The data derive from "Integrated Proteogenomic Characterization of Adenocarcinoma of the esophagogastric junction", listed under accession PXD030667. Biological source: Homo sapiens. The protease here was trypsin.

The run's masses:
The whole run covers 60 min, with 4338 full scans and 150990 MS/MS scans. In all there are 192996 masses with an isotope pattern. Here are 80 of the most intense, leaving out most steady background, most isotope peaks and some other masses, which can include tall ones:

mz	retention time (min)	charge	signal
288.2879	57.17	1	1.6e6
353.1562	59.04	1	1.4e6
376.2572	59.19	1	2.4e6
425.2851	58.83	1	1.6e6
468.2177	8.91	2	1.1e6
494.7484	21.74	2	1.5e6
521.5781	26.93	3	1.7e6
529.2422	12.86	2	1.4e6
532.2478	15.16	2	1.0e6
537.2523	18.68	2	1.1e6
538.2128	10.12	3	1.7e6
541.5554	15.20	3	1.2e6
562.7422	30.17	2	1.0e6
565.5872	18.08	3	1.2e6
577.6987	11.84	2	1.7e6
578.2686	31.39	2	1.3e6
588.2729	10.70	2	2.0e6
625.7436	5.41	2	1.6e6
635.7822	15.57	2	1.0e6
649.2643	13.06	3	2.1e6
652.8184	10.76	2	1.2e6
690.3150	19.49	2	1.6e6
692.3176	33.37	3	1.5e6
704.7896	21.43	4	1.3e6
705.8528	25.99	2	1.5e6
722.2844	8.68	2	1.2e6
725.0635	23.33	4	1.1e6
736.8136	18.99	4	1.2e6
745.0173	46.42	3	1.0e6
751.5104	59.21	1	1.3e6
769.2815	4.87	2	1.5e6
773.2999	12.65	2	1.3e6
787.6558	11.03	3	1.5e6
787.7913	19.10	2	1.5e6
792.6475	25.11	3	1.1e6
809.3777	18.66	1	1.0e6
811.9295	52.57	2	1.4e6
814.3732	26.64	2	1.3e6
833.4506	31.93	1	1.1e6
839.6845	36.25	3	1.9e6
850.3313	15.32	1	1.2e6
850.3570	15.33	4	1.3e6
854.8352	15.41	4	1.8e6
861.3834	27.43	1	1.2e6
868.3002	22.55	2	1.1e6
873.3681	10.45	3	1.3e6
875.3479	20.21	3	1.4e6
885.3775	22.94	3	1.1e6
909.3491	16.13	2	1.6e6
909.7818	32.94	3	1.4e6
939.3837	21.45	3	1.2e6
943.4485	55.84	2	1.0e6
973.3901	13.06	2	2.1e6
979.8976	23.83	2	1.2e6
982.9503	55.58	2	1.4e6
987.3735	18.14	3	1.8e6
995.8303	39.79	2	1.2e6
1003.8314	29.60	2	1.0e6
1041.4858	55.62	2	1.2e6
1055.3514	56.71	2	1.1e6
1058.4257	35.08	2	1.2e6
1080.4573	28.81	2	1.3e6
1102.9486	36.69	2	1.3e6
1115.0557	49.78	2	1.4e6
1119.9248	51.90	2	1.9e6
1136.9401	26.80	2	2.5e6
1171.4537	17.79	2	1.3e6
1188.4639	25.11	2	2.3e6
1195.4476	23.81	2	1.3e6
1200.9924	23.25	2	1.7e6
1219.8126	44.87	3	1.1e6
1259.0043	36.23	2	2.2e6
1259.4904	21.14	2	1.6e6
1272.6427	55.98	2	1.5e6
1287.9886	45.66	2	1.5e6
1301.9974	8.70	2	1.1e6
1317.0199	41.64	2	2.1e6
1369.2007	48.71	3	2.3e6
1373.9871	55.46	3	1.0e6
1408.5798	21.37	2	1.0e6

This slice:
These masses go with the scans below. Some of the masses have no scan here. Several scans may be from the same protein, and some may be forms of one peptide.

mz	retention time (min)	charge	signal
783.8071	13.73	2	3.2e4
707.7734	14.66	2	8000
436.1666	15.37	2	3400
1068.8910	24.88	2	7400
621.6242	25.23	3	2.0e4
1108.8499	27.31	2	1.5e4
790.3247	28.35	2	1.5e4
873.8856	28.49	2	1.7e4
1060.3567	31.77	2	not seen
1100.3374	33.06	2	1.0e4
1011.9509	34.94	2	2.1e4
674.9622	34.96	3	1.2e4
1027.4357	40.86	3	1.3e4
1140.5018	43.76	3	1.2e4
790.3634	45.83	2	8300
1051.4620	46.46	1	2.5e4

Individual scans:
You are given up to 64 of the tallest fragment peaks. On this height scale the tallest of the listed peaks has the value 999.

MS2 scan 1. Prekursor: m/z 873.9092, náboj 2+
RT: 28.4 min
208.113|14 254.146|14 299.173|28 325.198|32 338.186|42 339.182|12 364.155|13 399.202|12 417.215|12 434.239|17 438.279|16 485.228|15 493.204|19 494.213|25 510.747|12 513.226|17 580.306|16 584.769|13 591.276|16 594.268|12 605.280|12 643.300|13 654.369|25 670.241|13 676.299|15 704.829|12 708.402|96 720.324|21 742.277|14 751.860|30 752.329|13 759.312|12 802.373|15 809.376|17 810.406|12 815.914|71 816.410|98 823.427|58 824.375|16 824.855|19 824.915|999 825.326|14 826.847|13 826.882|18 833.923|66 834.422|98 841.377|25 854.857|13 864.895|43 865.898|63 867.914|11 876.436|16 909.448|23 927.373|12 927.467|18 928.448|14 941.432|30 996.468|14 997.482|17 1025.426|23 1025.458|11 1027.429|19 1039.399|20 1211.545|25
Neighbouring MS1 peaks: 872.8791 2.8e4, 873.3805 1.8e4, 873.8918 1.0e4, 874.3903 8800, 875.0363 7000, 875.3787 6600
Assignments: 580.31 -> y4, 708.40 -> y5 +K, 823.43 -> y6 +D, 1211.55 -> y10, 752.33 -> b6, 1039.40 -> b9 +GDD, 325.20 -> b3-H3PO4, 438.28 -> b4-H3PO4, 605.28 -> b5-H2O, 941.43 -> b9-H3PO4, 824.92 -> precursor-H3PO4^2+, 864.90 -> precursor-H2O^2+
Rank 1: RVS(ph)ISEGDDKIEYR - secure
Source protein: rRNA 2'-O-methyltransferase fibrillarin (FBL, P22087)

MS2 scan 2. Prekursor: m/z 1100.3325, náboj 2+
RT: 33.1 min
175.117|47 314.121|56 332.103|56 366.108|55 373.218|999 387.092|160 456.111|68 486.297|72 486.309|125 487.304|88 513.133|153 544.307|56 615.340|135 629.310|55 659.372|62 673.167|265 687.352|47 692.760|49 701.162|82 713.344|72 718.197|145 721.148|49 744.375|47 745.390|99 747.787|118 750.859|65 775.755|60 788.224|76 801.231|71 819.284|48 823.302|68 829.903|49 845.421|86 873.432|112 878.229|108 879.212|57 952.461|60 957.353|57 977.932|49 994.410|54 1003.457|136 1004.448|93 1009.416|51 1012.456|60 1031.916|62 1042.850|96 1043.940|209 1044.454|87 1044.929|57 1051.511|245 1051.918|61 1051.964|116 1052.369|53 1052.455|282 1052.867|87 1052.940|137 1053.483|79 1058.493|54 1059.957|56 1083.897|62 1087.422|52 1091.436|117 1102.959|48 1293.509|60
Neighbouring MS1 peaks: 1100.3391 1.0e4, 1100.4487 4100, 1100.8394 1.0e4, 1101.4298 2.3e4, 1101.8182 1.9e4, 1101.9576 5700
Assignments: 175.12 -> y1 +R, 373.22 -> y3 +PT, 486.31 -> y4 +L, 615.34 -> y5 +E, 744.38 -> y6 +E, 873.43 -> y7 +E, 387.09 -> b3 +(pyro)-QDC(cam), 718.20 -> b6 +C(cam)GN, 878.23 -> b7 +C(cam), 692.76 -> y11-H3PO4^2+, 701.16 -> b6-NH3, 332.10 -> C(cam)GN internal
Rank 1: (pyro)-QDC(cam)C(cam)GNC(cam)S(ph)DS(ph)EEELPTR - secure
Source protein: G protein-coupled receptor kinase 6 (GRK6, P43250)

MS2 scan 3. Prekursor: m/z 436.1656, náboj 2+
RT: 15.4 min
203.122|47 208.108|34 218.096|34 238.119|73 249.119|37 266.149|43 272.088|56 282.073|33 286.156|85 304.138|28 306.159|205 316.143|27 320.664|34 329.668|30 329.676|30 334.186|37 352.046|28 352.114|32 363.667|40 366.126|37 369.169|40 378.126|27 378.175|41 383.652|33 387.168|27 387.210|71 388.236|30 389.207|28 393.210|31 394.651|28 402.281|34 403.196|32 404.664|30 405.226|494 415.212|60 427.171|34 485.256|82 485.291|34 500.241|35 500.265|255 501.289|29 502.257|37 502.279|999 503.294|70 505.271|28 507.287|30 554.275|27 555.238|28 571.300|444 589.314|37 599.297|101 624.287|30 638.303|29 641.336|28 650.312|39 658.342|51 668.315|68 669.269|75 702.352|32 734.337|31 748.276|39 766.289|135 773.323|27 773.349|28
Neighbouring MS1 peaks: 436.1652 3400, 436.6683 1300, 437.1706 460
Assignments: 306.16 -> y2 +MR, 405.23 -> y3 +V, 502.28 -> y4 +P, 669.27 -> y5 +S(ph), 485.26 -> y4-NH3, 571.30 -> y5-H3PO4, 286.16 -> y5-H3PO4^2+, 658.34 -> y6-H3PO4, 329.67 -> y6-H3PO4^2+, 272.09 -> b3-H3PO4, 427.17 -> precursor-H2O^2+
Rank 1: DSS(ph)PVMR - probable or DS(ph)SPVMR - outside chance
Source protein: Retinoblastoma-like protein 2 (RBL2, Q08999)

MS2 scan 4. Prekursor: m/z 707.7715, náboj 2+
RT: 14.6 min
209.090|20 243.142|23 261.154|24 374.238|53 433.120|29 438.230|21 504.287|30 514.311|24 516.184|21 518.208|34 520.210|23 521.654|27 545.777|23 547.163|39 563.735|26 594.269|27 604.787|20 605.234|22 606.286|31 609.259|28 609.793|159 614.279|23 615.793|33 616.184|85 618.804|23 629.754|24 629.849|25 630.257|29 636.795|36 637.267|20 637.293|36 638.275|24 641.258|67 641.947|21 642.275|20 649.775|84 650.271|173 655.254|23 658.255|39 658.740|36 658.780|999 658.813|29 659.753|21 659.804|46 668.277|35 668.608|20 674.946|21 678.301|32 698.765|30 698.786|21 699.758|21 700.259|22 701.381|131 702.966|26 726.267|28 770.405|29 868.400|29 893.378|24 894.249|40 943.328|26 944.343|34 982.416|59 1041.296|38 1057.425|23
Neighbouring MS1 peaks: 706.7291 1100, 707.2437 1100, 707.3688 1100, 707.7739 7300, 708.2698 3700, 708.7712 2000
Assignments: 261.15 -> y2 +NK, 374.24 -> y3 +L, 701.38 -> y6 +PTE, 982.42 -> y8 +NS(ph), 433.12 -> b3 +S(ph)HQ, 547.16 -> b4 +N, 1041.30 -> b8, 243.14 -> y2-H2O, 770.41 -> y7-H3PO4, 616.18 -> b5-H3PO4, 894.25 -> b7-H2O, 943.33 -> b8-H3PO4, 658.78 -> precursor-H3PO4^2+, 698.77 -> precursor-H2O^2+
Rank 1: S(ph)HQNS(ph)PTELNK - secure
Source protein: Retinoblastoma-like protein 2 (RBL2, Q08999)

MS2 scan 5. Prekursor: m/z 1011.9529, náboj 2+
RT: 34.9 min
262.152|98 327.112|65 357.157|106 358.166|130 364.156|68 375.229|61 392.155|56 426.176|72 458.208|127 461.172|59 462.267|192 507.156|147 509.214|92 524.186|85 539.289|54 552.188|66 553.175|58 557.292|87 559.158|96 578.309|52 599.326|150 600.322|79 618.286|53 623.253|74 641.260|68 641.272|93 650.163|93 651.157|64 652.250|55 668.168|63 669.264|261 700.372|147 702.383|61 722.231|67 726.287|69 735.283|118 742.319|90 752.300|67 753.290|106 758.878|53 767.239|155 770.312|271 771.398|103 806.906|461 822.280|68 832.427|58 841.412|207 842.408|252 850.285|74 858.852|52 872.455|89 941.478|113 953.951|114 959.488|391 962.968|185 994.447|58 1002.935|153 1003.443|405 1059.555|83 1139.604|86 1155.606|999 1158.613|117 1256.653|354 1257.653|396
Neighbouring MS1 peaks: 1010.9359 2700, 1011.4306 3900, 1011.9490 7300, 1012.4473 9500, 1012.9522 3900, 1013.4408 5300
Assignments: 262.15 -> y2 +SR, 375.23 -> y3 +L, 462.27 -> y4 +S, 599.33 -> y5 +H, 700.37 -> y6 +T, 771.40 -> y7 +A, 872.46 -> y8 +T, 959.49 -> y9 +S, 1155.61 -> y11 +PV, 578.31 -> y11^2+, 1256.65 -> y12 +T, 806.91 -> y15^2+ +PC(cam)V, 668.17 -> b5, 767.24 -> b6 +V, 941.48 -> y9-H2O, 841.41 -> y16-H3PO4^2+, 650.16 -> b5-H2O, 651.16 -> b5-NH3, 669.26 -> b6-H3PO4, 770.31 -> b7-H3PO4, 850.29 -> b7-H2O, 962.97 -> precursor-H3PO4^2+, 1002.94 -> precursor-H2O^2+, 1003.44 -> precursor-NH3^2+, 357.16 -> PC(cam)V internal, 458.21 -> PC(cam)VT internal, 557.29 -> PVSTAT internal, 1257.65 -> y12 iso1
Rank 1: ENS(ph)PC(cam)VTPVSTATHSLSR - secure
Source protein: Retinoblastoma-like protein 2 (RBL2, Q08999)

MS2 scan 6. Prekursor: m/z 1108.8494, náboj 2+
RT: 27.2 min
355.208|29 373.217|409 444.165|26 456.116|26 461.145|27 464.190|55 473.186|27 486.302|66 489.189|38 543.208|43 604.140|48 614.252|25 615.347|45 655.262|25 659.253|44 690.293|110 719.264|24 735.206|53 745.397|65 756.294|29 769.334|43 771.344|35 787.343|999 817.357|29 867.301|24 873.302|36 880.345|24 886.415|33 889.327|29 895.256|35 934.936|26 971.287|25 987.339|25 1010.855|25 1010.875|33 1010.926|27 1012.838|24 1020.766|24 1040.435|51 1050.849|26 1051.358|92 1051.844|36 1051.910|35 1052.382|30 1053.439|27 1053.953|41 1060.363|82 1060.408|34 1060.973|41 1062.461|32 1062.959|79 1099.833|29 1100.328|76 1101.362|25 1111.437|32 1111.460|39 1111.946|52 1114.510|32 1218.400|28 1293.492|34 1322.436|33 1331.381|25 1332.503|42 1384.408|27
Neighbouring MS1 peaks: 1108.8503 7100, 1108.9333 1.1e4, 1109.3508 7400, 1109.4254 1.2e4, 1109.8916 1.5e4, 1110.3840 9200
Relative to scan 2, the neutral mass is about 17.03 Da heavier. Shared peaks include that scan's y3, y4 and y5. Shifted by that mass: that scan's b7 to 895.26.
Assignments: 373.22 -> y3 +PTR, 486.30 -> y4 +L, 615.35 -> y5 +E, 1040.44 -> y8 +S(ph)EE, 1322.44 -> y10 +S(ph)D, 735.21 -> b6, 895.26 -> b7 +C(cam), 355.21 -> y3-H2O, 604.14 -> b5-NH3, 1099.83 -> precursor-H2O^2+, 1100.33 -> precursor-NH3^2+
Rank 1: QDC(cam)C(cam)GNC(cam)S(ph)DS(ph)EEELPTR - probable
Source protein: G protein-coupled receptor kinase 6 (GRK6, P43250)

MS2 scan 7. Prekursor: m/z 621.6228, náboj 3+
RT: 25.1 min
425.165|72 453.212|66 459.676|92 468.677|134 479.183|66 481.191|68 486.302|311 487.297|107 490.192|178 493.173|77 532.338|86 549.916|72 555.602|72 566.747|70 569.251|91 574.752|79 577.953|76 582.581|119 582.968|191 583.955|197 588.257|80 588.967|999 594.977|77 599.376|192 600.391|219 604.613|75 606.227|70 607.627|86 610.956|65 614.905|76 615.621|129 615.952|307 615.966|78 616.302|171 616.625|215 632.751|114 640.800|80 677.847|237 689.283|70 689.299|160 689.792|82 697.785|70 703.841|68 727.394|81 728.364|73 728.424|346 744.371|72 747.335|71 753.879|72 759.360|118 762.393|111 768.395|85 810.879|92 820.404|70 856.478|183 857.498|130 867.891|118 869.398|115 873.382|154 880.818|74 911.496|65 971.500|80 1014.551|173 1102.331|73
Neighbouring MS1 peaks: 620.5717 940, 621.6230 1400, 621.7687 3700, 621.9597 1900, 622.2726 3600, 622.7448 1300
Assignments: 486.30 -> y4, 599.38 -> y5 +L, 728.42 -> y6 +E, 856.48 -> y7 +Q, 1014.55 -> y9 +SA, 810.88 -> y15^2+, 867.89 -> y16^2+ +N, 425.17 -> b8^2+, 468.68 -> b9^2+ +S, 632.75 -> b12^2+ +AQE, 689.30 -> b13^2+ +L, 459.68 -> b9-H2O^2+, 588.97 -> precursor-H3PO4^3+, 615.62 -> precursor-H2O^3+, 615.95 -> precursor-NH3^3+
Rank 1: KNSTGS(ph)GHSAQELPTIR - uncertain or KNS(ph)TGSGHSAQELPTIR - outside chance or KNST(ph)GSGHSAQELPTIR - outside chance
Source protein: Unconventional prefoldin RPB5 interactor 1 (URI1, O94763)

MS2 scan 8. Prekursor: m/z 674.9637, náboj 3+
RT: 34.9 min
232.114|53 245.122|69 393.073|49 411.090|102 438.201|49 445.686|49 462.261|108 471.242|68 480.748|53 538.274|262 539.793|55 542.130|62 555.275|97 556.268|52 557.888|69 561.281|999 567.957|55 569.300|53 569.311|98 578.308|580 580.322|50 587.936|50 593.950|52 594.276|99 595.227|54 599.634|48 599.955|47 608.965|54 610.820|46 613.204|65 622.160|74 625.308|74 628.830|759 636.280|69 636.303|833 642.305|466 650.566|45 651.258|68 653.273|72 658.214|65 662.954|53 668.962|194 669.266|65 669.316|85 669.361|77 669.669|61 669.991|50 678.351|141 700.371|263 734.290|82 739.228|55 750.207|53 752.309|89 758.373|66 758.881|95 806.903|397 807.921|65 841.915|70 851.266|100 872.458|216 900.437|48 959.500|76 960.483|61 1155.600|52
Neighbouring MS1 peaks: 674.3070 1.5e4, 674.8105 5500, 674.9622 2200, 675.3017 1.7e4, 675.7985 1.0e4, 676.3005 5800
The same neutral mass as scan 5, in a different charge state and at about the same time. Shared peaks include that scan's y4, y6, y8, y9, y11, y11^2+ and y15^2+.
Assignments: 462.26 -> y4, 700.37 -> y6 +TH, 872.46 -> y8 +TA, 959.50 -> y9 +S, 1155.60 -> y11 +PV, 578.31 -> y11^2+, 628.83 -> y12^2+ +T, 758.37 -> y14^2+ +C(cam)V, 806.90 -> y15^2+ +P, 538.27 -> y15^3+, 411.09 -> b3 +ENS(ph), 245.12 -> y2-NH3, 471.24 -> y9-H2O^2+, 569.30 -> y11-H2O^2+, 669.36 -> y13-H2O^2+, 669.27 -> b6-H3PO4, 750.21 -> b6-NH3, 851.27 -> b7-NH3, 642.31 -> precursor-H3PO4^3+, 668.96 -> precursor-H2O^3+, 758.88 -> y14^2+ iso1
Rank 1: ENS(ph)PC(cam)VTPVSTATHSLSR - probable
Source protein: Retinoblastoma-like protein 2 (RBL2, Q08999)

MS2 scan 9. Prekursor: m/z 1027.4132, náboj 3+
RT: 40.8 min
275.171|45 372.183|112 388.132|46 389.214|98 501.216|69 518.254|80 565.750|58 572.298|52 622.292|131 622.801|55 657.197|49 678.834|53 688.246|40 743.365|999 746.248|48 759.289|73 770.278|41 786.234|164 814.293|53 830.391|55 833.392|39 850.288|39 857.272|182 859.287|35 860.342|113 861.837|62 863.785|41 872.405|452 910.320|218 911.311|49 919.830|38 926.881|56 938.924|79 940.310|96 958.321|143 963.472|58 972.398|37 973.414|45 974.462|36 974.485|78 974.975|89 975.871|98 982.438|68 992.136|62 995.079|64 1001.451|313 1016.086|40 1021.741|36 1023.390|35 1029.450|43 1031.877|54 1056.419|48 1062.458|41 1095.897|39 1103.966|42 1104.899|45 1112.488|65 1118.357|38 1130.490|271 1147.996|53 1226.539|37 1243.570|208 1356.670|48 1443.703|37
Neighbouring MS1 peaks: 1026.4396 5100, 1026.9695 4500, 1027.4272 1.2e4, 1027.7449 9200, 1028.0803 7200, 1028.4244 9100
Assignments: 275.17 -> y2 +QK, 389.21 -> y3 +N, 518.25 -> y4 +E, 743.37 -> y6 +PQ, 372.18 -> y6^2+, 872.41 -> y7 +E, 1001.45 -> y8 +E, 1130.49 -> y9 +E, 565.75 -> y9^2+, 1243.57 -> y10 +L, 622.29 -> y10^2+, 1356.67 -> y11 +I, 678.83 -> y11^2+, 1443.70 -> y12 +S, 830.39 -> y14^2+ +SE, 1112.49 -> y19^2+, 1148.00 -> y20^2+ +A, 657.20 -> b5, 786.23 -> b6 +E, 857.27 -> b7 +A, 958.32 -> b8 +T, 1118.36 -> b9 +C(cam), 1226.54 -> y10-NH3, 973.41 -> y17-NH3^2+, 1103.97 -> y19-NH3^2+, 759.29 -> b7-H3PO4, 860.34 -> b8-H3PO4, 940.31 -> b8-H2O, 1021.74 -> precursor-NH3^3+, 388.13 -> EEE internal, 501.22 -> LEEE internal
Rank 1: SIS(ph)C(cam)EEATC(cam)SDTSESILEEEPQENQK - uncertain or S(ph)ISC(cam)EEATC(cam)SDTSESILEEEPQENQK - uncertain
Source protein: Unconventional prefoldin RPB5 interactor 1 (URI1, O94763)

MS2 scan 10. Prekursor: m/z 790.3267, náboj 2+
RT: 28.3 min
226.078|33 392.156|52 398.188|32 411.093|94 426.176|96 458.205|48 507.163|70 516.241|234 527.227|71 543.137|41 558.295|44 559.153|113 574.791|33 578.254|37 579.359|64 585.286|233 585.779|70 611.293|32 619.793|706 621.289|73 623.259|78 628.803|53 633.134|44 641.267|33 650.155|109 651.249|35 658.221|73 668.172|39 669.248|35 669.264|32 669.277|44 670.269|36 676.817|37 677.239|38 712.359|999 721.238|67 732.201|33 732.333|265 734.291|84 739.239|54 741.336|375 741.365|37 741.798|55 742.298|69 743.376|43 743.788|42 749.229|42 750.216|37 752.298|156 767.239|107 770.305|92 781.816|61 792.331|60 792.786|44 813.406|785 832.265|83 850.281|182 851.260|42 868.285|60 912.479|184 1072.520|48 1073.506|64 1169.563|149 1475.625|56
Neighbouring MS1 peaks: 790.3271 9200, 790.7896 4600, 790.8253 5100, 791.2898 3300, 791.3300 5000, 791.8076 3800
Against scan 8, the neutral mass is about 443.23 Da lighter. Recurring here: that scan's b3. Moved by the same mass, divided by the ion's charge: that scan's y11 to 712.36 (y7 here), y15^2+ to 585.29 (y11^2+ here).
Assignments: 516.24 -> y5, 712.36 -> y7 +PV, 813.41 -> y8 +T, 912.48 -> y9 +V, 1072.52 -> y10 +C(cam), 1169.56 -> y11 +P, 585.29 -> y11^2+, 411.09 -> b3 +ENS(ph), 668.17 -> b5 +PC(cam), 767.24 -> b6 +V, 868.29 -> b7 +T, 619.79 -> y12-H3PO4^2+, 676.82 -> y13-H3PO4^2+, 226.08 -> b2-H2O, 650.16 -> b5-H2O, 669.26 -> b6-H3PO4, 749.23 -> b6-H2O, 750.22 -> b6-NH3, 770.31 -> b7-H3PO4, 850.28 -> b7-H2O, 851.26 -> b7-NH3, 741.34 -> precursor-H3PO4^2+, 781.82 -> precursor-NH3^2+, 458.21 -> PC(cam)VT internal
Rank 1: ENS(ph)PC(cam)VTPVSTATH - secure
Source protein: Retinoblastoma-like protein 2 (RBL2, Q08999)

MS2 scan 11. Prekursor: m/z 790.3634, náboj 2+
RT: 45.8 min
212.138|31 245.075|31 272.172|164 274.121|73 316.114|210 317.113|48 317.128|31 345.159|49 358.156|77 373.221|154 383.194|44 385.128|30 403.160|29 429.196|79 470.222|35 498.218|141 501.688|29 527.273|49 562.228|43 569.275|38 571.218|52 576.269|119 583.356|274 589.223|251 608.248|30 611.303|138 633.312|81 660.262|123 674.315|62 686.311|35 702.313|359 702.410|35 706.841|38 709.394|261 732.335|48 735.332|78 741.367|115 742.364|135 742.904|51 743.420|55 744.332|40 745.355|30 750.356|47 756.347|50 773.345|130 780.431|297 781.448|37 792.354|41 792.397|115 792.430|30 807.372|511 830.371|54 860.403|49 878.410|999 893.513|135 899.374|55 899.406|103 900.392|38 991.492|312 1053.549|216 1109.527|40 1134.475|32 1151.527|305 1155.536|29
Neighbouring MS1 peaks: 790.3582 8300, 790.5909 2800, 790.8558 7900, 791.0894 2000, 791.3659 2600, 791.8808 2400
Assignments: 272.17 -> y2 +PR, 373.22 -> y3 +T, 583.36 -> y5 +PL, 750.36 -> y6 +S(ph), 807.37 -> y7 +G, 878.41 -> y8 +A, 991.49 -> y9 +I, 1151.53 -> y10 +C(cam), 576.27 -> y10^2+, 316.11 -> b3 +ADE, 429.20 -> b4 +I, 589.22 -> b5 +C(cam), 702.31 -> b6 +I, 773.35 -> b7 +A, 830.37 -> b8 +G, 732.34 -> y6-H2O, 709.39 -> y7-H3PO4, 780.43 -> y8-H3PO4, 860.40 -> y8-H2O, 893.51 -> y9-H3PO4, 1053.55 -> y10-H3PO4, 527.27 -> y10-H3PO4^2+, 571.22 -> b5-H2O, 899.41 -> b9-H3PO4, 1109.53 -> b11-H3PO4, 674.32 -> a6, 745.36 -> a7, 741.37 -> precursor-H3PO4^2+, 245.08 -> DE internal, 274.12 -> IC(cam) internal, 345.16 -> C(cam)IA internal
Rank 1: ADEIC(cam)IAGS(ph)PLTPR - secure
Source protein: Retinoblastoma-like protein 2 (RBL2, Q08999)

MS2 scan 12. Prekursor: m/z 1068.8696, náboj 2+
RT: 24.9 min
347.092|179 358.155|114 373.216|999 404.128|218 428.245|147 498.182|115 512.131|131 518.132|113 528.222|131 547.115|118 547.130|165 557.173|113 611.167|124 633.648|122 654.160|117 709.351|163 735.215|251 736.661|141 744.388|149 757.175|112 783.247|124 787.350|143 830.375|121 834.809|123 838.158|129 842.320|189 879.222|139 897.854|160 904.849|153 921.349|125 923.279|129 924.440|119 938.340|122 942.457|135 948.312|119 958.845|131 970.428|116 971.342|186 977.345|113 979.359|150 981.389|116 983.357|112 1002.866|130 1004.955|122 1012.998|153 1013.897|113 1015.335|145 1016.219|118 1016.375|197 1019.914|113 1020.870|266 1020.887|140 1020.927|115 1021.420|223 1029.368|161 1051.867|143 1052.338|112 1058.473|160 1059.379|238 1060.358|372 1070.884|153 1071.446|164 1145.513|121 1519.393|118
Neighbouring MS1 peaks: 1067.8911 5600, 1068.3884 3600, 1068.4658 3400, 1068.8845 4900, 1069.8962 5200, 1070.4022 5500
Assignments: 373.22 -> y3 +PTR, 744.39 -> y6 +EEL, 404.13 -> b3 +QDC(cam), 735.22 -> b6 +C(cam)GN, 942.46 -> y8-H3PO4, 547.13 -> b4-NH3, 1060.36 -> precursor-NH3^2+
Rank 1: QDC(cam)C(cam)GNC(cam)SDS(ph)EEELPTR - favoured or QDC(cam)C(cam)GNC(cam)S(ph)DSEEELPTR - outside chance
Source protein: G protein-coupled receptor kinase 6 (GRK6, P43250)

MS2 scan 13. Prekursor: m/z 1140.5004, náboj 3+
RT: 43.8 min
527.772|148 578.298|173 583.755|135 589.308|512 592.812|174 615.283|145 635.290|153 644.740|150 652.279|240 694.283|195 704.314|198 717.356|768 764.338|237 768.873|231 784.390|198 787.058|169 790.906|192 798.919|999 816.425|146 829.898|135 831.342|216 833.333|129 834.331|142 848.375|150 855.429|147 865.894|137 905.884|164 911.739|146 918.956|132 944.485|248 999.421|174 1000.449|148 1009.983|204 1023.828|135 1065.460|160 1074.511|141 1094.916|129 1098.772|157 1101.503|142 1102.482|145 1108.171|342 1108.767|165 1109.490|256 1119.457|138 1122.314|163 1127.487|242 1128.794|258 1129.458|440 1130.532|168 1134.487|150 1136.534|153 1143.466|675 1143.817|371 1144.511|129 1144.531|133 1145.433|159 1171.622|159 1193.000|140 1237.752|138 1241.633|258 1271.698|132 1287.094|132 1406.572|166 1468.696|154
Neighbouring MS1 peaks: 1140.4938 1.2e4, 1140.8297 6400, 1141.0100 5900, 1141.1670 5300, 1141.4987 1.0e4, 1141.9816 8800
Assignments: 615.28 -> y5, 831.34 -> y7 +SE, 652.28 -> y11^2+, 1127.49 -> y19^2+, 768.87 -> b13^2+, 816.43 -> b14-H2O^2+, 1009.98 -> b18-H3PO4^2+, 1134.49 -> precursor-H2O^3+
Rank 1: KDIDHETVVEEQIIGENS(ph)PPDYSEYM(ox)TGK - uncertain
Source protein: Transcriptional repressor protein YY1 (YY1, P25490), if the peptide is right

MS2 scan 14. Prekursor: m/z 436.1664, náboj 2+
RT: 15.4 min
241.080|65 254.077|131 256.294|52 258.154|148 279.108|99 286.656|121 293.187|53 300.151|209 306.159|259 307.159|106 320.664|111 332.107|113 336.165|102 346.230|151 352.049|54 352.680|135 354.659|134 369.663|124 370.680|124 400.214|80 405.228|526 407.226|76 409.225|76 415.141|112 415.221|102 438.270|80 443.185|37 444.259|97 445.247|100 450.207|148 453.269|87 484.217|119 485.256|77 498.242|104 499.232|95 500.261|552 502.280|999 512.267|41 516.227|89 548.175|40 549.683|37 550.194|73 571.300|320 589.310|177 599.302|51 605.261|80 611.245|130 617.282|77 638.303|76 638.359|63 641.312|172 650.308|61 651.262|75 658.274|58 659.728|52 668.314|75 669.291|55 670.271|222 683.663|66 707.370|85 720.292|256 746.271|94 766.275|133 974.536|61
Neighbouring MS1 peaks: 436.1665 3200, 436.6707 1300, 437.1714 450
The same precursor as scan 3 and at about the same time. A modification may sit on another residue here, which would move the fragments between the two sites. Shared peaks include that scan's y2, y3 and y4.
Assignments: 306.16 -> y2 +MR, 405.23 -> y3 +V, 502.28 -> y4 +P, 589.31 -> y5 +S, 485.26 -> y4-NH3, 571.30 -> y5-H2O, 352.05 -> b3-H2O, 548.18 -> b5-H2O
Rank 1: DS(ph)SPVMR - uncertain or DSS(ph)PVMR - uncertain
Source protein: Retinoblastoma-like protein 2 (RBL2, Q08999)

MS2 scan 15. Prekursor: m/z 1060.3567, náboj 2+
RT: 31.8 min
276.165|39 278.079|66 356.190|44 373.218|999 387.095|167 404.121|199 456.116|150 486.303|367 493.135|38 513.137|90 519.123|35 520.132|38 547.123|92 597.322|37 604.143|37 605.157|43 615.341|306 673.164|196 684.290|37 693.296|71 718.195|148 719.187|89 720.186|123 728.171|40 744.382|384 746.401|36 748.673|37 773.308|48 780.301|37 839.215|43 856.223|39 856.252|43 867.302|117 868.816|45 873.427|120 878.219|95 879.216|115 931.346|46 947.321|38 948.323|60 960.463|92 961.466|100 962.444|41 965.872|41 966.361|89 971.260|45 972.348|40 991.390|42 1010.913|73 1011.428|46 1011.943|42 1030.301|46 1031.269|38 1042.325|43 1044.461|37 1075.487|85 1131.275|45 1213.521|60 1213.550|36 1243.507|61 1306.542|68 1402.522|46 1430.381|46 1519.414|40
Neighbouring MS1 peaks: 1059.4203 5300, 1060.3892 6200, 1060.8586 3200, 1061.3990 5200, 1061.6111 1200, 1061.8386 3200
Compared with scan 2, this peptide measures about 79.95 Da lighter. Shared peaks include scan 2's b3, b6, b7, y3, y4, y5, y6 and y7.
Assignments: 276.17 -> y2 +TR, 373.22 -> y3 +P, 486.30 -> y4 +L, 615.34 -> y5 +E, 744.38 -> y6 +E, 873.43 -> y7 +E, 960.46 -> y8 +S, 1075.49 -> y9 +D, 1402.52 -> y11 +C(cam)S(ph), 867.30 -> y14^2+ +C(cam)GN, 947.32 -> y15^2+ +C(cam), 387.10 -> b3 +(pyro)-QDC(cam), 547.12 -> b4 +C(cam), 604.14 -> b5 +G, 718.20 -> b6 +N, 878.22 -> b7 +C(cam), 356.19 -> y3-NH3, 961.47 -> y8 iso1
Rank 1: (pyro)-QDC(cam)C(cam)GNC(cam)S(ph)DSEEELPTR - secure
Source protein: G protein-coupled receptor kinase 6 (GRK6, P43250)

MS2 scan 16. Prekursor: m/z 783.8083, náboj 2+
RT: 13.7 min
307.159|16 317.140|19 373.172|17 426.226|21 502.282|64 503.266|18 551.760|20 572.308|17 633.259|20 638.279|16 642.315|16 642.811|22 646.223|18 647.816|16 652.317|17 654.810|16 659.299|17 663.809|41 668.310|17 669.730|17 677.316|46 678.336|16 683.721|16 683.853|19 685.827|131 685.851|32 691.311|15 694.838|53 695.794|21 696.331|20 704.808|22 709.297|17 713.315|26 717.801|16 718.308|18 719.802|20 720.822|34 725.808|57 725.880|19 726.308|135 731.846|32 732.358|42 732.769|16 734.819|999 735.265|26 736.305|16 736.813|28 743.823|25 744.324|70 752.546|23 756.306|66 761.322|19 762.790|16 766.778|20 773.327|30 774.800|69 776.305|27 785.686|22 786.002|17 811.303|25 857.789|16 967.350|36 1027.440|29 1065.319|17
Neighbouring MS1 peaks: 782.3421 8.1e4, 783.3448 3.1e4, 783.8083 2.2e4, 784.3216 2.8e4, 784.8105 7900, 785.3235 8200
Assignments: 502.28 -> y4, 756.31 -> y6 +SS(ph), 1027.44 -> y8 +RD, 726.31 -> y11^2+ +RTS(ph), 811.30 -> b6, 1065.32 -> b8 +SS(ph), 677.32 -> y11-H3PO4^2+, 967.35 -> b8-H3PO4, 734.82 -> precursor-H3PO4^2+, 774.80 -> precursor-H2O^2+
Rank 1: DRTS(ph)RDSS(ph)PVMR - uncertain or DRT(ph)SRDSS(ph)PVMR - outside chance or DRTS(ph)RDS(ph)SPVMR - outside chance
Source protein: Retinoblastoma-like protein 2 (RBL2, Q08999)

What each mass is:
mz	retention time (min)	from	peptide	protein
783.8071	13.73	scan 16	DRTS(ph)RDSS(ph)PVMR (site uncertain)	RBL2
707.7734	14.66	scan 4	S(ph)HQNS(ph)PTELNK	RBL2
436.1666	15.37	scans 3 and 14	DSS(ph)PVMR (site uncertain)	RBL2
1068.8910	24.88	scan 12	QDC(cam)C(cam)GNC(cam)SDS(ph)EEELPTR (site uncertain)	GRK6
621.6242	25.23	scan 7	KNSTGS(ph)GHSAQELPTIR (site uncertain)	URI1
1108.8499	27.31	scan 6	QDC(cam)C(cam)GNC(cam)S(ph)DS(ph)EEELPTR	GRK6
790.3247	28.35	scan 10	ENS(ph)PC(cam)VTPVSTATH	RBL2
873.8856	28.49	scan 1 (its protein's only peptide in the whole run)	RVS(ph)ISEGDDKIEYR	FBL (rests on one peptide)
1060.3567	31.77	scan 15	(pyro)-QDC(cam)C(cam)GNC(cam)S(ph)DSEEELPTR	GRK6
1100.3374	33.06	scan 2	(pyro)-QDC(cam)C(cam)GNC(cam)S(ph)DS(ph)EEELPTR	GRK6
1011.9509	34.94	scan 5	ENS(ph)PC(cam)VTPVSTATHSLSR	RBL2
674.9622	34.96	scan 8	ENS(ph)PC(cam)VTPVSTATHSLSR	RBL2
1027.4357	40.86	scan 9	SIS(ph)C(cam)EEATC(cam)SDTSESILEEEPQENQK (site uncertain)	URI1
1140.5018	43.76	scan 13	KDIDHETVVEEQIIGENS(ph)PPDYSEYM(ox)TGK (uncertain)	YY1, if the peptide is right
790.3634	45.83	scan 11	ADEIC(cam)IAGS(ph)PLTPR	RBL2
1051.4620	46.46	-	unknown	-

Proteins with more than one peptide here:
- Scans 3, 4, 5, 8, 10, 11, 14 and 16: 6 peptides of Retinoblastoma-like protein 2 (RBL2, Q08999). These scans cover residues 411-428, 631-644 and 948-970 of its 1139 residues.
- Scans 7 and 9: 2 peptides of Unconventional prefoldin RPB5 interactor 1 (URI1, O94763). These scans cover residues 370-386 and 440-465 of its 535 residues.